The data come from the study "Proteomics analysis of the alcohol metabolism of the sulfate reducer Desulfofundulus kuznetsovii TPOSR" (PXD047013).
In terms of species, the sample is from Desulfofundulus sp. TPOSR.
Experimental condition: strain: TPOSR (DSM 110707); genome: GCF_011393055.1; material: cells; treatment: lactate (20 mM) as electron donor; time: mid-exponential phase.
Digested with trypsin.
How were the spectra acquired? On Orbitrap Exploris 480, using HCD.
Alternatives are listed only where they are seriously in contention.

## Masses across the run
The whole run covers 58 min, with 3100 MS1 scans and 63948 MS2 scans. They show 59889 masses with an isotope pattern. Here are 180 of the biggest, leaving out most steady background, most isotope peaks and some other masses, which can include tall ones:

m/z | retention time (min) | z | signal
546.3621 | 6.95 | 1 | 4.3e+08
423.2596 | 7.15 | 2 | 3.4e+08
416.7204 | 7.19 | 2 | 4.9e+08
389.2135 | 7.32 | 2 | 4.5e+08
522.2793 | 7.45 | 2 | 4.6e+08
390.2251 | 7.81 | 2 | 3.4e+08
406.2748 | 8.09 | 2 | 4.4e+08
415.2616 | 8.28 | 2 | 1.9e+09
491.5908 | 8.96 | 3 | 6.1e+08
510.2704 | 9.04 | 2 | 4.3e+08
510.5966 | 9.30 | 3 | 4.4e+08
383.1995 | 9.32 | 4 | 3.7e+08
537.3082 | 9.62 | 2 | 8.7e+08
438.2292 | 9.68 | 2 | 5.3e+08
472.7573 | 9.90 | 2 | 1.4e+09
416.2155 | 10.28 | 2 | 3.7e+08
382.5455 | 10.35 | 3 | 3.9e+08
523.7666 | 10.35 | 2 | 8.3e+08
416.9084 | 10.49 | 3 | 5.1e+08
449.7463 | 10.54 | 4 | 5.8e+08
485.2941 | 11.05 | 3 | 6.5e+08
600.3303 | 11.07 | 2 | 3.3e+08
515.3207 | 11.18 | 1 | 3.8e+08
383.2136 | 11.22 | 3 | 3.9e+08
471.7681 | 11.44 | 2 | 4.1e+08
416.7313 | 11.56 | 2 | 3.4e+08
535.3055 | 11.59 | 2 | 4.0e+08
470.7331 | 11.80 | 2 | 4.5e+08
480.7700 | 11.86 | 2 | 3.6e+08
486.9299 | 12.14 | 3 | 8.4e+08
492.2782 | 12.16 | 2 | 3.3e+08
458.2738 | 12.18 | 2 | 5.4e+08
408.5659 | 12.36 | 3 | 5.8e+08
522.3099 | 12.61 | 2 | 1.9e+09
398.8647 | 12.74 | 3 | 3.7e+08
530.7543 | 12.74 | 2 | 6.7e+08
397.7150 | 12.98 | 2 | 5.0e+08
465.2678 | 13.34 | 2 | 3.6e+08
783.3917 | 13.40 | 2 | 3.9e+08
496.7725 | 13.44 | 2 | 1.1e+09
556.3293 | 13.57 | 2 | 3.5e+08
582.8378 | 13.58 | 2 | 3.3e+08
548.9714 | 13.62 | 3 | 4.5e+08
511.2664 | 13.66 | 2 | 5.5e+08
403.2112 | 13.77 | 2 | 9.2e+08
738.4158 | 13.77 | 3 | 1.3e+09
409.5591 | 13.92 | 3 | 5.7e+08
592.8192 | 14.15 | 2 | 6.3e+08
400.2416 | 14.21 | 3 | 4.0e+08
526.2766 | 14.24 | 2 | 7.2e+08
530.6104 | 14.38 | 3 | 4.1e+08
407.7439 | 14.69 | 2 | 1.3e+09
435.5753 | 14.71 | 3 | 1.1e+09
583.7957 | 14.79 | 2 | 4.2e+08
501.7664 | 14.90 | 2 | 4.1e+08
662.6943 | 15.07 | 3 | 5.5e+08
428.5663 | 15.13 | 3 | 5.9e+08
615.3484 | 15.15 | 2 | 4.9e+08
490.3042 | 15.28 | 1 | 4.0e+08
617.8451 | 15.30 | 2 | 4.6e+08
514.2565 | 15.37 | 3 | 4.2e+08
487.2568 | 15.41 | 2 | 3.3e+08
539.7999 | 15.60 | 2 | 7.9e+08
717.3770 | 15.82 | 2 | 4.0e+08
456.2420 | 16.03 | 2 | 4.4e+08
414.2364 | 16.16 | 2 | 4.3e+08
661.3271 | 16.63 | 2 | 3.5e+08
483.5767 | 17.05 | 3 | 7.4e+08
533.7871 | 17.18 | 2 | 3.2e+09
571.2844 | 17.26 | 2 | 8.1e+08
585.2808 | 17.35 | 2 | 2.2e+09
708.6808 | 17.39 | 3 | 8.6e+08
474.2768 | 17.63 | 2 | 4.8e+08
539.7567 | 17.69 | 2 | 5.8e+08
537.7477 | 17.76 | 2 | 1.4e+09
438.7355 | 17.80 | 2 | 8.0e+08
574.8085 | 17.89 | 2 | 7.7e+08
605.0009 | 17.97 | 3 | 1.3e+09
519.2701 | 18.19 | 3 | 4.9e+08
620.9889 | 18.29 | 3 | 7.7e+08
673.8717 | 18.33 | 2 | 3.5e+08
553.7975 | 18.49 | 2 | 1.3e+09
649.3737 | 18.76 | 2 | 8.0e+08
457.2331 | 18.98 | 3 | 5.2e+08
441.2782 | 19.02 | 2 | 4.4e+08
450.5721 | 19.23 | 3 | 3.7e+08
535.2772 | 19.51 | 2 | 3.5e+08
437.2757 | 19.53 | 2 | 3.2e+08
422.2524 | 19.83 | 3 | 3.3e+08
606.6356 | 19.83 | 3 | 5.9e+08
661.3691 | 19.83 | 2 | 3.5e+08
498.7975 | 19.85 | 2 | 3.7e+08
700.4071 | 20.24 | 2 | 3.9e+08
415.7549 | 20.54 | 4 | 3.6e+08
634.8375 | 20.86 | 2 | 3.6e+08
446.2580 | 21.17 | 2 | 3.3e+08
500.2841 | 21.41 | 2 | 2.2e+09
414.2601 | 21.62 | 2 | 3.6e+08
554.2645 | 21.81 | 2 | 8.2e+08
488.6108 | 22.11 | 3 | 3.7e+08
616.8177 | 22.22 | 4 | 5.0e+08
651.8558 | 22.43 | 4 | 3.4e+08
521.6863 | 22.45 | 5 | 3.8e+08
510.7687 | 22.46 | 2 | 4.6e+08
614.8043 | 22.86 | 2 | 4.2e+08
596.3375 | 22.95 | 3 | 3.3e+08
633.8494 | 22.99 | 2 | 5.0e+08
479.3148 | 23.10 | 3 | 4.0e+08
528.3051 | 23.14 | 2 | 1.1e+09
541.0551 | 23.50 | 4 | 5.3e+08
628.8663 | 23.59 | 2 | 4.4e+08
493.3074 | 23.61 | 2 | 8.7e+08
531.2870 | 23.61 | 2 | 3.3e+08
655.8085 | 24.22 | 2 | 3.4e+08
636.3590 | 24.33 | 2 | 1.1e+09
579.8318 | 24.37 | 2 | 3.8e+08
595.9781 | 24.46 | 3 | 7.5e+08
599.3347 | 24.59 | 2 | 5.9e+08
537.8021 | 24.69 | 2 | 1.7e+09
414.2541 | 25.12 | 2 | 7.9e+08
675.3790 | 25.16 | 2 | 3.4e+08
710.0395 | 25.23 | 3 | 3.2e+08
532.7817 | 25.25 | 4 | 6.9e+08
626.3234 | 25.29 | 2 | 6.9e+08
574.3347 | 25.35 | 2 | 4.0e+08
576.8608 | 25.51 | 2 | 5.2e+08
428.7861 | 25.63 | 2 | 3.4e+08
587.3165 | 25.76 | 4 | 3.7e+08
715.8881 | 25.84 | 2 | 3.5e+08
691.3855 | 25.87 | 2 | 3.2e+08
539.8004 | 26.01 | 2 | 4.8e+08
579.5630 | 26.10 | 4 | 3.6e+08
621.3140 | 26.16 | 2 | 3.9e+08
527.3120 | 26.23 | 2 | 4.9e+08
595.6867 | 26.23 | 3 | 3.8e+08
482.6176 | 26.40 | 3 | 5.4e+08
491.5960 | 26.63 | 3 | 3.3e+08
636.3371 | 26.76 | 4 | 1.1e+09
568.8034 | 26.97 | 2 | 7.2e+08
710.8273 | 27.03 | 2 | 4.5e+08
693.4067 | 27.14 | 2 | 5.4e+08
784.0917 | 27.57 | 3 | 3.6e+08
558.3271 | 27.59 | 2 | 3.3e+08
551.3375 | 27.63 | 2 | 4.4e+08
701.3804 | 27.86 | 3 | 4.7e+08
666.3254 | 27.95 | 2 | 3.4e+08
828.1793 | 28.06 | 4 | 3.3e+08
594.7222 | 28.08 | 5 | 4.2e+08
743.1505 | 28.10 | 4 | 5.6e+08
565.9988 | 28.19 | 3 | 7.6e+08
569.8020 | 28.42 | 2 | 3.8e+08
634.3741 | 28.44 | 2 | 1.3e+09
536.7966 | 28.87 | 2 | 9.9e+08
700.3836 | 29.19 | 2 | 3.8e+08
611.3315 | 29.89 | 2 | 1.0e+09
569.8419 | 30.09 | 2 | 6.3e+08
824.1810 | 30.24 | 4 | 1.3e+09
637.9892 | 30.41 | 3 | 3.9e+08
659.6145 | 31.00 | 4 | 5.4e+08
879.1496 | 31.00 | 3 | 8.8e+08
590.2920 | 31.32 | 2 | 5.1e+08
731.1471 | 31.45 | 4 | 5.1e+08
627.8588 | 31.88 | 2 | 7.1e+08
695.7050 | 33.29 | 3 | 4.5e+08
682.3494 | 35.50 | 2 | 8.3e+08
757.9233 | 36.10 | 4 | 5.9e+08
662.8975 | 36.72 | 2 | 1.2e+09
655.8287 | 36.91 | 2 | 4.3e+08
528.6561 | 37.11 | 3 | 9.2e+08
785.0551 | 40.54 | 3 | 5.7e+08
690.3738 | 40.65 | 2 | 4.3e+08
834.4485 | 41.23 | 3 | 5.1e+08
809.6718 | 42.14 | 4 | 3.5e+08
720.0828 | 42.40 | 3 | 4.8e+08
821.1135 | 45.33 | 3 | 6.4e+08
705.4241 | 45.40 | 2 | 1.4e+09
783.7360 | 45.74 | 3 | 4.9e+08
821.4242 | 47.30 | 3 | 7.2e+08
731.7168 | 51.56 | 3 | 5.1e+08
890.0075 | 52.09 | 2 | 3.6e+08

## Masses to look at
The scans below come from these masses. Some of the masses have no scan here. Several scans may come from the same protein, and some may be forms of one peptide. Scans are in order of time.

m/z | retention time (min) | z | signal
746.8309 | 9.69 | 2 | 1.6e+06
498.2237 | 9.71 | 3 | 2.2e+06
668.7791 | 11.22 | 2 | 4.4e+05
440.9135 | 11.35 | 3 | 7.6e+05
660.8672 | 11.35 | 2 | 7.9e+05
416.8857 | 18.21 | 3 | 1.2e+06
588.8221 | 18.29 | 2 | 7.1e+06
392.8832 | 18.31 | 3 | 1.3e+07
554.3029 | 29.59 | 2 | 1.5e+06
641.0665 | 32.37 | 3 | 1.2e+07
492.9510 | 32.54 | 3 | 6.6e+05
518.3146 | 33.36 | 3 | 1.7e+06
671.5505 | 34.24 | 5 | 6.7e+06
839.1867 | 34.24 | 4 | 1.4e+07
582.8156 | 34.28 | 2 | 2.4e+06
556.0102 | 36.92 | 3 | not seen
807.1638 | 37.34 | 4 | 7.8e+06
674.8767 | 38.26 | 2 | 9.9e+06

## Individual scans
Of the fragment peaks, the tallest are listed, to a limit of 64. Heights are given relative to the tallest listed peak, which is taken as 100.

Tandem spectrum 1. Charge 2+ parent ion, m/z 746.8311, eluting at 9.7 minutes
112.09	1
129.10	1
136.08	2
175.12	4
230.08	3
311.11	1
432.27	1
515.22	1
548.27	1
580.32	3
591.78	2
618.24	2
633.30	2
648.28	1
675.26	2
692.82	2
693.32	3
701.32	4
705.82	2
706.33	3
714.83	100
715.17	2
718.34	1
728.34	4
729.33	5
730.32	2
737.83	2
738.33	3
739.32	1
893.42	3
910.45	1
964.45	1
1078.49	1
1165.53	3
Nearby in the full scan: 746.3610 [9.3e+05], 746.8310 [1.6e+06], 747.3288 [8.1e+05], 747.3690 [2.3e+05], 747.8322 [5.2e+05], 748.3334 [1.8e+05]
Fragment annotation:
m/z 175.12: y1+
m/z 432.27: y3+
m/z 910.45: y7+
m/z 548.27: y9++
m/z 591.78: y10++
m/z 311.11: b2+
m/z 893.42: y7-NH3+
m/z 964.45: y8-NH3+
m/z 1078.49: y9-NH3+
m/z 1165.53: y10-NH3+
m/z 714.83: precursor-CH4SO++
m/z 737.83: precursor-H2O++
m/z 738.33: precursor-NH3++
m/z 112.09: imm(R-NH3)
m/z 136.08: imm(Y)
Likeliest peptide: YM[Oxidation]SNAGYEETRR
Confidence: probable

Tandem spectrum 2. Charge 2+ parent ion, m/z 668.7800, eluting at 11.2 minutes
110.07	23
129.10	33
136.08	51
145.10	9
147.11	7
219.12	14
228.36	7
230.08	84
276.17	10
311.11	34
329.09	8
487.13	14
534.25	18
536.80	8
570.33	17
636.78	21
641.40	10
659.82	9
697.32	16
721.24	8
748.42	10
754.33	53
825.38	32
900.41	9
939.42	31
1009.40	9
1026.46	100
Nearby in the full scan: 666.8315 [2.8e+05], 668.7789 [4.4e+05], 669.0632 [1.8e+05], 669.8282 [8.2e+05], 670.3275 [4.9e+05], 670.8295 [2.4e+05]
Relative to scan 1, this peptide measures about 156.10 Da lighter. The peaks in common include scan 1's b2+. Moved by the same mass: scan 1's y3+ to 276.17 (y2+ here), y7+ to 754.33 (y6+ here).
Fragment annotation:
m/z 276.17: y2+
m/z 534.25: y4+
m/z 697.32: y5+
m/z 754.33: y6+
m/z 825.38: y7+
m/z 939.42: y8+
m/z 1026.46: y9+
m/z 311.11: b2+
m/z 636.78: precursor-CH4SO++
m/z 136.08: imm(Y)
Likeliest peptide: YM[Oxidation]SNAGYEETR
Confidence: secure

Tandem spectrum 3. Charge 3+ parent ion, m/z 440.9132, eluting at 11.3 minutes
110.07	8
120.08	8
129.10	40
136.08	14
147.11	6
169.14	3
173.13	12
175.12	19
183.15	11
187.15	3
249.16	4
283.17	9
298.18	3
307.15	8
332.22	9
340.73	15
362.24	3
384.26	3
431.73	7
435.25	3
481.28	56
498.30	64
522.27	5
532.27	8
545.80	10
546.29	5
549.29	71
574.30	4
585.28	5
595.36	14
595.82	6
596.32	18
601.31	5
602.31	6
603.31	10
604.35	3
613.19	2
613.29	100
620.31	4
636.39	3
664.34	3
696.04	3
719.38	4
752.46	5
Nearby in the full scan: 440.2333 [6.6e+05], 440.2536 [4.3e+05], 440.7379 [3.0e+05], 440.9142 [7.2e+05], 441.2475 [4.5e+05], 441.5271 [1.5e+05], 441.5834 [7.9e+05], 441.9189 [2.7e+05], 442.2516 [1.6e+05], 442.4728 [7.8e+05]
Fragment annotation:
m/z 175.12: y1+
m/z 613.29: y5+
m/z 307.15: y5++
m/z 384.26: b4+
m/z 498.30: b5+
m/z 595.36: b6+
m/z 298.18: b6++
m/z 549.29: y5-CH4SO+
m/z 481.28: b5-NH3+
m/z 110.07: imm(H)
Likeliest peptide: KLAANPIPGM[Oxidation]HR
Confidence: probable

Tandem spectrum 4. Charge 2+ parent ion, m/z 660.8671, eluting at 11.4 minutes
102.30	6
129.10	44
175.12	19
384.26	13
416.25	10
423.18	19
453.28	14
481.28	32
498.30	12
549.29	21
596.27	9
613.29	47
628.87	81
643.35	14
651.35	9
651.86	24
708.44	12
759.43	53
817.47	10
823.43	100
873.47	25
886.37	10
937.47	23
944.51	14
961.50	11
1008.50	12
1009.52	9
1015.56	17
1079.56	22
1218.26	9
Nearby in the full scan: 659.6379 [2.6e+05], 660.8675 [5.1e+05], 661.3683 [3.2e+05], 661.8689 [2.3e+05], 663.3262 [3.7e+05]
The same neutral mass as scan 3, in a different charge state and at about the same time. The peaks in common include scan 3's b4+, b5+, y1+ and y5+.
Fragment annotation:
m/z 175.12: y1+
m/z 613.29: y5+
m/z 823.43: y7+
m/z 937.47: y8+
m/z 1008.50: y9+
m/z 1079.56: y10+
m/z 384.26: b4+
m/z 498.30: b5+
m/z 708.44: b7+
m/z 549.29: y5-CH4SO+
m/z 759.43: y7-CH4SO+
m/z 873.47: y8-CH4SO+
m/z 944.51: y9-CH4SO+
m/z 1015.56: y10-CH4SO+
m/z 481.28: b5-NH3+
m/z 628.87: precursor-CH4SO++
m/z 651.86: precursor-H2O++
Likeliest peptide: KLAANPIPGM[Oxidation]HR
Confidence: secure

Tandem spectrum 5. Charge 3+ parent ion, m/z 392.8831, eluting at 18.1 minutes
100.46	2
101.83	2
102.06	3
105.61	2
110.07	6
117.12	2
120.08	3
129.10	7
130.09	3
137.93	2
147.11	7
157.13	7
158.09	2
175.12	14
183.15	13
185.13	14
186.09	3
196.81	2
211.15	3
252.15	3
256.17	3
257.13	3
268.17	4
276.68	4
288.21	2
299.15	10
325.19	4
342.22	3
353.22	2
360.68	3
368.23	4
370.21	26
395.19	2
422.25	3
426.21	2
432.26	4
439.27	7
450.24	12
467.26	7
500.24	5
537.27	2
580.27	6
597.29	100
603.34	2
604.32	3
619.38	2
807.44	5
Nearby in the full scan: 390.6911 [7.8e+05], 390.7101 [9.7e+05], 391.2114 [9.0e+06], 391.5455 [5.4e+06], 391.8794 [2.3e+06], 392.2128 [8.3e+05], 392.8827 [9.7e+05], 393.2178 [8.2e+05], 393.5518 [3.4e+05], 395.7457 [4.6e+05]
Fragment annotation:
m/z 175.12: y1+
m/z 500.24: y4+
m/z 597.29: y5+
m/z 299.15: y5++
m/z 807.44: y7+
m/z 185.13: b2+
m/z 256.17: b3+
m/z 370.21: b4+
m/z 467.26: b5+
m/z 158.09: y1-NH3+
m/z 580.27: y5-NH3+
m/z 450.24: b5-NH3+
m/z 157.13: a2+
m/z 342.22: a4+
m/z 439.27: a5+
m/z 183.15: PI-CO internal
m/z 186.09: AN internal
m/z 211.15: PI internal
m/z 257.13: AAN internal
m/z 268.17: IPG internal
m/z 325.19: NPI internal
m/z 110.07: imm(H)
Likeliest peptide: LAANPIPGMHR
Confidence: secure

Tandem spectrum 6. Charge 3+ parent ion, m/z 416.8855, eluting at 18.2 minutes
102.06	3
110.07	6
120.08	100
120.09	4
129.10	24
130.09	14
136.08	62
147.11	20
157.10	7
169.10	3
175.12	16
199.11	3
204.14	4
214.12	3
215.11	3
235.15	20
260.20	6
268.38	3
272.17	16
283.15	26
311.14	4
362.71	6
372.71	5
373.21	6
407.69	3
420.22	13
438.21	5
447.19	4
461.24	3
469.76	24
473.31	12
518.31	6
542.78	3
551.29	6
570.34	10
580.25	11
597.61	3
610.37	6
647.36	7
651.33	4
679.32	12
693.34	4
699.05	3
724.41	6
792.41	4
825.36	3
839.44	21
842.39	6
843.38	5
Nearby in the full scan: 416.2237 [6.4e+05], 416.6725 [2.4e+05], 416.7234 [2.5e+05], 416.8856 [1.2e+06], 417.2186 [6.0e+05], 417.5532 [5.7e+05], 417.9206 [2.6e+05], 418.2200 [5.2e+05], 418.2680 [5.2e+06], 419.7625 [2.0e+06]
Fragment annotation:
m/z 147.11: y1+
m/z 260.20: y2+
m/z 473.31: y5+
m/z 610.37: y6+
m/z 724.41: y7+
m/z 362.71: y7++
m/z 839.44: y8+
m/z 420.22: y8++
m/z 469.76: y9++
m/z 551.29: y10++
m/z 311.14: b2+
m/z 129.10: y1-H2O+
m/z 130.09: y1-NH3+
m/z 461.24: y9-NH3++
m/z 542.78: y10-NH3++
m/z 283.15: a2+
m/z 157.10: GV internal
m/z 214.12: GGV internal
m/z 215.11: VD internal
m/z 110.07: imm(H)
m/z 120.08: imm(F)
m/z 136.08: imm(Y)
Likeliest peptide: FYVDNHGGVIK
Confidence: secure

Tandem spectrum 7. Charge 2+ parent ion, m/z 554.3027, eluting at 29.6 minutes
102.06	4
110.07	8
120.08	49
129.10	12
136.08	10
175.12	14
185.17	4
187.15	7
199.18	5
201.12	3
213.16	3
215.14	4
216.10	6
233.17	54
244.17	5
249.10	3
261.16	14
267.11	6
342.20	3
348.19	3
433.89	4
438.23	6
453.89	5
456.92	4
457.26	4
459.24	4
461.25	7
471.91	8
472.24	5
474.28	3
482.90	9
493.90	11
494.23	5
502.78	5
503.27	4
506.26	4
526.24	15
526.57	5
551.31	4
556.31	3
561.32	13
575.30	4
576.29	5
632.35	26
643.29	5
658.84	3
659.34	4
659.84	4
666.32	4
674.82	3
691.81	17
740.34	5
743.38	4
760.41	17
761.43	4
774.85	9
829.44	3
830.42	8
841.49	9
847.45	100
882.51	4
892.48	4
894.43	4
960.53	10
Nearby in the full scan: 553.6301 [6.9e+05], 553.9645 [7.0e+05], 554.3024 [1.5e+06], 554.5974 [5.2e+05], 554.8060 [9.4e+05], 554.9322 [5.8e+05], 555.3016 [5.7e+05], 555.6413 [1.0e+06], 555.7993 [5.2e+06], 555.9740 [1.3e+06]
Fragment annotation:
m/z 175.12: y1+
m/z 474.28: y3+
m/z 561.32: y4+
m/z 632.35: y5+
m/z 760.41: y6+
m/z 847.45: y7+
m/z 960.53: y8+
m/z 261.16: b2+
m/z 348.19: b3+
m/z 457.26: y3-NH3+
m/z 743.38: y6-NH3+
m/z 829.44: y7-H2O+
m/z 830.42: y7-NH3+
m/z 233.17: a2+
m/z 201.12: LS internal
m/z 216.10: SQ internal
m/z 120.08: imm(F)
Likeliest peptide: FLSQASWIR
Confidence: secure

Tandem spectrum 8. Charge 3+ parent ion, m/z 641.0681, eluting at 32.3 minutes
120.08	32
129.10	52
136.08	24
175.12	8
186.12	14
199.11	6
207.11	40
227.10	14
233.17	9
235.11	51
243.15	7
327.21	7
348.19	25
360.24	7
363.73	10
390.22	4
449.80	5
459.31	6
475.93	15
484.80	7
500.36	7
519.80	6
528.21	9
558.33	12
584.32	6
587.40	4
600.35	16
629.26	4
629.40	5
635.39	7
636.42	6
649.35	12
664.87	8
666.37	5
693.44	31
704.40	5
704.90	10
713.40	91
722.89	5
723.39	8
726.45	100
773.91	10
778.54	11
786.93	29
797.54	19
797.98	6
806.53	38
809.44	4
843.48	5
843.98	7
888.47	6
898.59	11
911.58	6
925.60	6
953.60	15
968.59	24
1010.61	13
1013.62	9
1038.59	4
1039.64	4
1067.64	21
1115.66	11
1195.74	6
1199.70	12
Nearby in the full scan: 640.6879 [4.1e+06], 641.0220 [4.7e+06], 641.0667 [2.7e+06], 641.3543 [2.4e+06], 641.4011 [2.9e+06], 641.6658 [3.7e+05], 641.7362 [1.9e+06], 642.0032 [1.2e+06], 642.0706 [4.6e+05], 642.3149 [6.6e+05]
Fragment annotation:
m/z 175.12: y1+
m/z 500.36: y4+
m/z 629.40: y5+
m/z 726.45: y6+
m/z 363.73: y6++
m/z 911.58: y8+
m/z 968.59: y9+
m/z 484.80: y9++
m/z 1115.66: y10+
m/z 558.33: y10++
m/z 797.98: y15++
m/z 327.21: b3+
m/z 636.42: b6+
m/z 693.44: b7+
m/z 806.53: b8+
m/z 953.60: b9+
m/z 1010.61: b10+
m/z 1067.64: b11+
m/z 1195.74: b12+
m/z 925.60: a9+
m/z 635.39: precursor-NH3+++
m/z 243.15: GGK internal
m/z 390.22: FGGK internal
m/z 120.08: imm(F)
Likeliest peptide: AVRPLVGIFGGKPELLVR
Confidence: secure
Likely co-fragmented peptide: AYLFPEWDTPIKVGRK [z=3] - b2+ 235.11, b3+ 348.19, y3+ 360.24, y4+ 459.31, y5+ 587.40, y7+ 797.54, y8+ 898.59, y10+ 1199.70

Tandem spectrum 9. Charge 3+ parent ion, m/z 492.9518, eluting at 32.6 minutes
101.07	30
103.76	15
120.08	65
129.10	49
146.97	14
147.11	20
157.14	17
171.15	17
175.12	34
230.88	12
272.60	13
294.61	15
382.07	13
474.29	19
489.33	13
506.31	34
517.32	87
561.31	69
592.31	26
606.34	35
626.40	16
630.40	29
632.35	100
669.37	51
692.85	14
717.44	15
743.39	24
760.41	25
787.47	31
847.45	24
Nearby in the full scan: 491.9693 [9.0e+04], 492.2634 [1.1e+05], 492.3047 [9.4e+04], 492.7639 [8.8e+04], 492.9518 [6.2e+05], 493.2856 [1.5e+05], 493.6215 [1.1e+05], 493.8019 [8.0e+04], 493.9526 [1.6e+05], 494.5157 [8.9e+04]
Relative to scan 7, the neutral mass is about 369.24 Da heavier. Recurring here: scan 7's y1+, y3+, y4+, y5+, y6+ and y7+. Shifted by that mass: that scan's b2+ to 630.40 (b6+ here), b3+ to 717.44 (b7+ here).
Fragment annotation:
m/z 175.12: y1+
m/z 474.29: y3+
m/z 561.31: y4+
m/z 632.35: y5+
m/z 760.41: y6+
m/z 847.45: y7+
m/z 517.32: b5+
m/z 630.40: b6+
m/z 717.44: b7+
m/z 743.39: y6-NH3+
m/z 101.07: imm(Q)
m/z 120.08: imm(F)
Likeliest peptide: KIAGFLSQASWIR
Confidence: secure

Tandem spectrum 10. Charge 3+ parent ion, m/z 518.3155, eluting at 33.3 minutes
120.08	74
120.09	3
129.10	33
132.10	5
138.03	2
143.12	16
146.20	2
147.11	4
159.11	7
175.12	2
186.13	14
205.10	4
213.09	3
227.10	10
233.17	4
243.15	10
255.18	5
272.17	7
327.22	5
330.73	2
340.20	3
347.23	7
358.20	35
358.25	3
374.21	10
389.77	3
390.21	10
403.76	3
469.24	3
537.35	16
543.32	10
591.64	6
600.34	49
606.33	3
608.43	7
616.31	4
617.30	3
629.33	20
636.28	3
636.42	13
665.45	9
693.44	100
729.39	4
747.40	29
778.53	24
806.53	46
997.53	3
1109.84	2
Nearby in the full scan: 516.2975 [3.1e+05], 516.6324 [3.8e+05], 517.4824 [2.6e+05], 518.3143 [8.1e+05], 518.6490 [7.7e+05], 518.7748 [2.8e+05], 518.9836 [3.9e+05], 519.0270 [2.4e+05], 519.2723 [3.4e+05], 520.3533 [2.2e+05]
Compared with scan 8, the neutral mass is about 368.26 Da lighter. The peaks in common include scan 8's b3+, b6+, b7+ and b8+. Shifted by that mass: that scan's y4+ to 132.10 (y1+ here), y6+ to 358.20 (y3+ here), y8+ to 543.32 (y5+ here), y9+ to 600.34 (y6+ here), y10+ to 747.40 (y7+ here).
Fragment annotation:
m/z 132.10: y1+
m/z 358.20: y3+
m/z 543.32: y5+
m/z 600.34: y6+
m/z 747.40: y7+
m/z 374.21: y7++
m/z 327.22: b3+
m/z 537.35: b5+
m/z 636.42: b6+
m/z 693.44: b7+
m/z 347.23: b7++
m/z 806.53: b8+
m/z 403.76: b8++
m/z 729.39: y7-H2O+
m/z 143.12: a2+
m/z 608.43: a6+
m/z 665.45: a7+
m/z 778.53: a8+
m/z 186.13: GK internal
m/z 205.10: FG internal
m/z 227.10: PE internal
m/z 243.15: GGK internal
m/z 340.20: GGKP internal
m/z 390.21: FGGK internal
m/z 120.08: imm(F)
Likeliest peptide: AVRPLVGIFGGKPEL
Confidence: secure

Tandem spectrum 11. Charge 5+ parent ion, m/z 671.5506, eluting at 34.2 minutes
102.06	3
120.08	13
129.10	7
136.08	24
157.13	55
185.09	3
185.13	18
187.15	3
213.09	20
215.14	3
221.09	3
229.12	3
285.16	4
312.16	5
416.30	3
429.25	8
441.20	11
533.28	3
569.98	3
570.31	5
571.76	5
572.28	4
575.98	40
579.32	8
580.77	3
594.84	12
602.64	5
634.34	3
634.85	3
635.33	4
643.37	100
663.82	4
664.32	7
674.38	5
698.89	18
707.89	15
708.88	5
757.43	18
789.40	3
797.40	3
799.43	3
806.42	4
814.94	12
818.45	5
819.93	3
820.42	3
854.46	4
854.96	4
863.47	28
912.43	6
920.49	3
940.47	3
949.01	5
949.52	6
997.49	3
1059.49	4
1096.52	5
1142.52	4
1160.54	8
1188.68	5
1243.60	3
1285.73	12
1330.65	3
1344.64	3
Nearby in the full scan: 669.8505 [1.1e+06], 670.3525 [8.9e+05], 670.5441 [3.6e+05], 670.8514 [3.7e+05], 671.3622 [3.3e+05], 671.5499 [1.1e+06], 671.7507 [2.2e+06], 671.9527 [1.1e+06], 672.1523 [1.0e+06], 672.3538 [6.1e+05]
Fragment annotation:
m/z 416.30: y3+
m/z 674.38: y5+
m/z 1188.68: y10+
m/z 594.84: y10++
m/z 1285.73: y11+
m/z 643.37: y11++
m/z 429.25: y11+++
m/z 707.89: y12++
m/z 757.43: y13++
m/z 814.94: y14++
m/z 863.47: y15++
m/z 575.98: y15+++
m/z 920.49: y16++
m/z 949.01: y17++
m/z 185.13: b2+
m/z 818.45: b8+
m/z 1096.52: b10+
m/z 1243.60: b11+
m/z 1344.64: b12+
m/z 129.10: y1-H2O+
m/z 634.85: y11-NH3++
m/z 698.89: y12-H2O++
m/z 806.42: y14-NH3++
m/z 854.46: y15-H2O++
m/z 854.96: y15-NH3++
m/z 940.47: y17-NH3++
m/z 663.82: b12-H2O++
m/z 664.32: b12-NH3++
m/z 912.43: b17-NH3++
m/z 157.13: a2+
m/z 185.09: PD-CO internal
m/z 187.15: TL-CO internal
m/z 213.09: PD internal
m/z 215.14: TL internal
m/z 221.09: YG internal
m/z 229.12: VE internal
m/z 285.16: LGN internal
m/z 312.16: PDV internal
m/z 441.20: PDVE internal
m/z 102.06: imm(E)
m/z 120.08: imm(F)
m/z 136.08: imm(Y)
Likeliest peptide: ALYGADKVYDFTLGNPDVEPPAAFKEELRK
Confidence: secure

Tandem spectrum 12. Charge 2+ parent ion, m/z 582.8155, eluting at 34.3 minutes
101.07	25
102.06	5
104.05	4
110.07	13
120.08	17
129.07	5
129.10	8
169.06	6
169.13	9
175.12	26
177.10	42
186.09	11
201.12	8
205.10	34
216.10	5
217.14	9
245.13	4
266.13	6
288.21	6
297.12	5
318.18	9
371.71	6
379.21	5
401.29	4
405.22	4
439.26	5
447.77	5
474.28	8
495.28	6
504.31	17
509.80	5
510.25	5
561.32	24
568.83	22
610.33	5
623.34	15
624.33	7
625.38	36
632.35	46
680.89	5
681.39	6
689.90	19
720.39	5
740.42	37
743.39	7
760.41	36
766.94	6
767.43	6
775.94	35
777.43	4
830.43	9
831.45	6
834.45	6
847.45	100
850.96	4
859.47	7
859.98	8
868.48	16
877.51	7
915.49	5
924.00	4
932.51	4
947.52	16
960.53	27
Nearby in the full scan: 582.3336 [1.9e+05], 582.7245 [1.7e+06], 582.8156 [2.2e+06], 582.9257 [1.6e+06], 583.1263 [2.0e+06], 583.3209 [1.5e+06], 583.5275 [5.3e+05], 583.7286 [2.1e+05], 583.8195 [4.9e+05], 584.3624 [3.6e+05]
Compared with scan 7, the neutral mass is about 57.03 Da heavier. Recurring here: that scan's y1+, y4+, y5+, y6+, y7+ and y8+. Moved by the same mass: that scan's b2+ to 318.18 (b3+ here), b3+ to 405.22 (b4+ here).
Fragment annotation:
m/z 175.12: y1+
m/z 288.21: y2+
m/z 561.32: y4+
m/z 632.35: y5+
m/z 760.41: y6+
m/z 847.45: y7+
m/z 960.53: y8+
m/z 205.10: b2+
m/z 318.18: b3+
m/z 405.22: b4+
m/z 743.39: y6-NH3+
m/z 371.71: y6-H2O++
m/z 177.10: a2+
m/z 201.12: LS internal
m/z 216.10: SQ internal
m/z 101.07: imm(Q)
m/z 120.08: imm(F)
Likeliest peptide: GFLSQASWIR
Confidence: secure

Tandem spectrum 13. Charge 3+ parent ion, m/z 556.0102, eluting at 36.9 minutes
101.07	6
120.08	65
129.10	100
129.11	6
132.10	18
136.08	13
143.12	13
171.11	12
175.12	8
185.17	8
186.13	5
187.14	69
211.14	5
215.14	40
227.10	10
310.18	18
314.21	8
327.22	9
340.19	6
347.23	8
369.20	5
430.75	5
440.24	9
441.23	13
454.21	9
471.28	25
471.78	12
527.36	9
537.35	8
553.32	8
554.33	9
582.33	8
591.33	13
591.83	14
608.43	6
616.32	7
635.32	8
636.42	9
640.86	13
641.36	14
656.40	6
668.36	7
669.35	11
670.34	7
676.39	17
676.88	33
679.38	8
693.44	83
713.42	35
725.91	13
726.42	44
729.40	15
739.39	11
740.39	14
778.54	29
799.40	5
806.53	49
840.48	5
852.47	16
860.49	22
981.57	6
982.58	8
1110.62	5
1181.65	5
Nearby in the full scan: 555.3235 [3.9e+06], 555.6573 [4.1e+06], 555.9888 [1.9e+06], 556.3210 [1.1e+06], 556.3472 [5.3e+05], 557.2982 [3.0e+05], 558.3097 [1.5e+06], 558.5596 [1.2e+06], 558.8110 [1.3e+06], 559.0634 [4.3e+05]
Compared with scan 10, the neutral mass is about 113.08 Da heavier. Shared peaks include scan 10's b3+, b5+, b6+, b7+, b7++, b8+ and y1+. Moved by the same mass, divided by the ion's charge: scan 10's y3+ to 471.28 (y4+ here), y5+ to 656.40 (y6+ here), y6+ to 713.42 (y7+ here), y7+ to 860.49 (y8+ here), y7++ to 430.75 (y8++ here).
Fragment annotation:
m/z 132.10: y1+
m/z 471.28: y4+
m/z 656.40: y6+
m/z 713.42: y7+
m/z 860.49: y8+
m/z 430.75: y8++
m/z 171.11: b2+
m/z 327.22: b3+
m/z 537.35: b5+
m/z 636.42: b6+
m/z 693.44: b7+
m/z 347.23: b7++
m/z 806.53: b8+
m/z 143.12: a2+
m/z 608.43: a6+
m/z 778.54: a8+
m/z 340.19: PEL internal
m/z 120.08: imm(F)
m/z 129.11: imm(R)
Likeliest peptide: AVRPLVGIFGGKPELL
Confidence: secure

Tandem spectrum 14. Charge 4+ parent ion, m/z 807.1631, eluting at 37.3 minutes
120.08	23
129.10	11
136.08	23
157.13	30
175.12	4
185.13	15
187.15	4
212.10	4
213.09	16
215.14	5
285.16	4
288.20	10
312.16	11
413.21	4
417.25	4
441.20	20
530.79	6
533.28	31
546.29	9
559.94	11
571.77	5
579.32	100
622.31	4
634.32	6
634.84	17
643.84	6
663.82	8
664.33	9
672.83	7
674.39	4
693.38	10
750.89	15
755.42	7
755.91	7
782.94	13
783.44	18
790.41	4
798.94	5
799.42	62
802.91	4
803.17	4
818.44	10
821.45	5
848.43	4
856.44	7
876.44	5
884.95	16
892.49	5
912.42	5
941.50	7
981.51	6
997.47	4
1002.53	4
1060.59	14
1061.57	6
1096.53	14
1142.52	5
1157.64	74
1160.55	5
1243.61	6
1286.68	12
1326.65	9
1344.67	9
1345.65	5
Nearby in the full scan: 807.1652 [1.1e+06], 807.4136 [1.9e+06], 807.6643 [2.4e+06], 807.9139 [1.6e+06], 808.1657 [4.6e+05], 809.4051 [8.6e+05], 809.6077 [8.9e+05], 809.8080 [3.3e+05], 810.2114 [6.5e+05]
Against scan 11, this peptide measures about 128.09 Da lighter. Recurring here: that scan's b2+, b8+, b10+ and b11+. Shifted by that mass, divided by the ion's charge: that scan's y3+ to 288.20 (y2+ here), y5+ to 546.29 (y4+ here), y10+ to 1060.59 (y9+ here), y10++ to 530.79 (y9++ here), y11+ to 1157.64 (y10+ here).
Fragment annotation:
m/z 175.12: y1+
m/z 288.20: y2+
m/z 417.25: y3+
m/z 546.29: y4+
m/z 674.39: y5+
m/z 821.45: y6+
m/z 892.49: y7+
m/z 1060.59: y9+
m/z 530.79: y9++
m/z 1157.64: y10+
m/z 579.32: y10++
m/z 1286.68: y11+
m/z 643.84: y11++
m/z 693.38: y12++
m/z 750.89: y13++
m/z 799.42: y14++
m/z 533.28: y14+++
m/z 856.44: y15++
m/z 884.95: y16++
m/z 941.50: y17++
m/z 185.13: b2+
m/z 818.44: b8+
m/z 981.51: b9+
m/z 1096.53: b10+
m/z 1243.61: b11+
m/z 622.31: b11++
m/z 672.83: b12++
m/z 634.84: y11-H2O++
m/z 790.41: y14-H2O++
m/z 876.44: y16-NH3++
m/z 1326.65: b12-H2O+
m/z 663.82: b12-H2O++
m/z 664.33: b12-NH3++
m/z 157.13: a2+
m/z 802.91: precursor-NH3++++
m/z 187.15: TL-CO internal
m/z 212.10: NP internal
m/z 213.09: PD internal
m/z 215.14: TL internal
m/z 285.16: LGN internal
m/z 312.16: PDV internal
m/z 441.20: PDVE internal
m/z 120.08: imm(F)
m/z 136.08: imm(Y)
m/z 803.17: precursor-NH3++++ isotope
Likeliest peptide: ALYGADKVYDFTLGNPDVEPPAAFKEELR
Confidence: secure

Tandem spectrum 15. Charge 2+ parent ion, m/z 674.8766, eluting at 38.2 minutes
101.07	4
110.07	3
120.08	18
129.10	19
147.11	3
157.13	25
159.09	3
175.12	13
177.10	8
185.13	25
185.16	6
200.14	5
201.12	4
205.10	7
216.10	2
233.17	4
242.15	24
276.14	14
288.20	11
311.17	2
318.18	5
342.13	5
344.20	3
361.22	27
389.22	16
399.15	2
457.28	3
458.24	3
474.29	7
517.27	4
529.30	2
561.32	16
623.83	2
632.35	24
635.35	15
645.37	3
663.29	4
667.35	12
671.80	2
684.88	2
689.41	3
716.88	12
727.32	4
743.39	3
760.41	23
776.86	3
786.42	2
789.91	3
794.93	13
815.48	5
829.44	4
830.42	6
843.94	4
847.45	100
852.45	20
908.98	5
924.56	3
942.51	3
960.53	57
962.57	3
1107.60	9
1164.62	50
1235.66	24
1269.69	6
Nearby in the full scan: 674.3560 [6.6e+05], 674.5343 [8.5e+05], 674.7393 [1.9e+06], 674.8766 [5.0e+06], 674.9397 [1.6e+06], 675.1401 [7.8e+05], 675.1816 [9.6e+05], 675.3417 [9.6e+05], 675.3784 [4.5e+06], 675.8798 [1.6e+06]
Relative to scan 9, the neutral mass is about 128.09 Da lighter. The peaks in common include scan 9's y1+, y4+, y5+, y6+ and y7+. Shifted by that mass: that scan's b5+ to 389.22 (b4+ here).
Fragment annotation:
m/z 175.12: y1+
m/z 288.20: y2+
m/z 561.32: y4+
m/z 632.35: y5+
m/z 760.41: y6+
m/z 847.45: y7+
m/z 960.53: y8+
m/z 1107.60: y9+
m/z 1164.62: y10+
m/z 1235.66: y11+
m/z 185.13: b2+
m/z 242.15: b3+
m/z 389.22: b4+
m/z 743.39: y6-NH3+
m/z 829.44: y7-H2O+
m/z 830.42: y7-NH3+
m/z 157.13: a2+
m/z 361.22: a4+
m/z 177.10: GF-CO internal
m/z 201.12: LS internal
m/z 205.10: GF internal
m/z 216.10: SQ internal
m/z 276.14: AGF internal
m/z 318.18: GFL internal
m/z 458.24: ASWI internal
m/z 101.07: imm(Q)
m/z 120.08: imm(F)
m/z 159.09: imm(W)
Likeliest peptide: IAGFLSQASWIR
Confidence: secure

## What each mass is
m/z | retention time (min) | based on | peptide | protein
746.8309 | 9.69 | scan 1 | YM[Oxidation]SNAGYEETRR | Aspartate aminotransferase (A0A1M6MMJ2)
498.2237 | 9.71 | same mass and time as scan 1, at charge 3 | YM[Oxidation]SNAGYEETRR | Aspartate aminotransferase (A0A1M6MMJ2)
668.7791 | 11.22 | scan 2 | YM[Oxidation]SNAGYEETR | Aspartate aminotransferase (A0A1M6MMJ2)
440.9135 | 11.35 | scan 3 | KLAANPIPGM[Oxidation]HR | Aspartate aminotransferase (A0A1M6MMJ2)
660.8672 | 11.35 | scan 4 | KLAANPIPGM[Oxidation]HR | Aspartate aminotransferase (A0A1M6MMJ2)
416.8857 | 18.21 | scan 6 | FYVDNHGGVIK | Aspartate aminotransferase (A0A1M6MMJ2)
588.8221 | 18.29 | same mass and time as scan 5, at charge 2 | LAANPIPGMHR | Aspartate aminotransferase (A0A1M6MMJ2)
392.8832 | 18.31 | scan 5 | LAANPIPGMHR | Aspartate aminotransferase (A0A1M6MMJ2)
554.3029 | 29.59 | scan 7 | FLSQASWIR | Aspartate aminotransferase (A0A1M6MMJ2)
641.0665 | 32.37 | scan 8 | AVRPLVGIFGGKPELLVR | DUF3786 domain-containing protein (A0A1M6LKP3)
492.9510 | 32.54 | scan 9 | KIAGFLSQASWIR | Aspartate aminotransferase (A0A1M6MMJ2)
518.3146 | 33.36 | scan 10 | AVRPLVGIFGGKPEL | DUF3786 domain-containing protein (A0A1M6LKP3)
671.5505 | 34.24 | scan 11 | ALYGADKVYDFTLGNPDVEPPAAFKEELRK | Aspartate aminotransferase (A0A1M6MMJ2)
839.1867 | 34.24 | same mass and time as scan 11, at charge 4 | ALYGADKVYDFTLGNPDVEPPAAFKEELRK | Aspartate aminotransferase (A0A1M6MMJ2)
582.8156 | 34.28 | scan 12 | GFLSQASWIR | Aspartate aminotransferase (A0A1M6MMJ2)
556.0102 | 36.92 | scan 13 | AVRPLVGIFGGKPELL | DUF3786 domain-containing protein (A0A1M6LKP3)
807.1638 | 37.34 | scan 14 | ALYGADKVYDFTLGNPDVEPPAAFKEELR | Aspartate aminotransferase (A0A1M6MMJ2)
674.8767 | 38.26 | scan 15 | IAGFLSQASWIR | Aspartate aminotransferase (A0A1M6MMJ2)

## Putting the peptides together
- Scans 1, 2, 3, 4, 5, 6, 7, 9, 11, 12, 14 and 15: 11 peptides of Aspartate aminotransferase (SAMN02745219_03478, A0A1M6MMJ2, Desulfofundulus thermosubterraneus). These scans cover residues 6-18, 29-81 and 136-146 of its 395 residues.
- Scans 8, 10 and 13: 3 peptides of DUF3786 domain-containing protein (SAMN02745219_03175, A0A1M6LKP3, Desulfofundulus thermosubterraneus). These scans cover residues 111-128 of its 204 residues.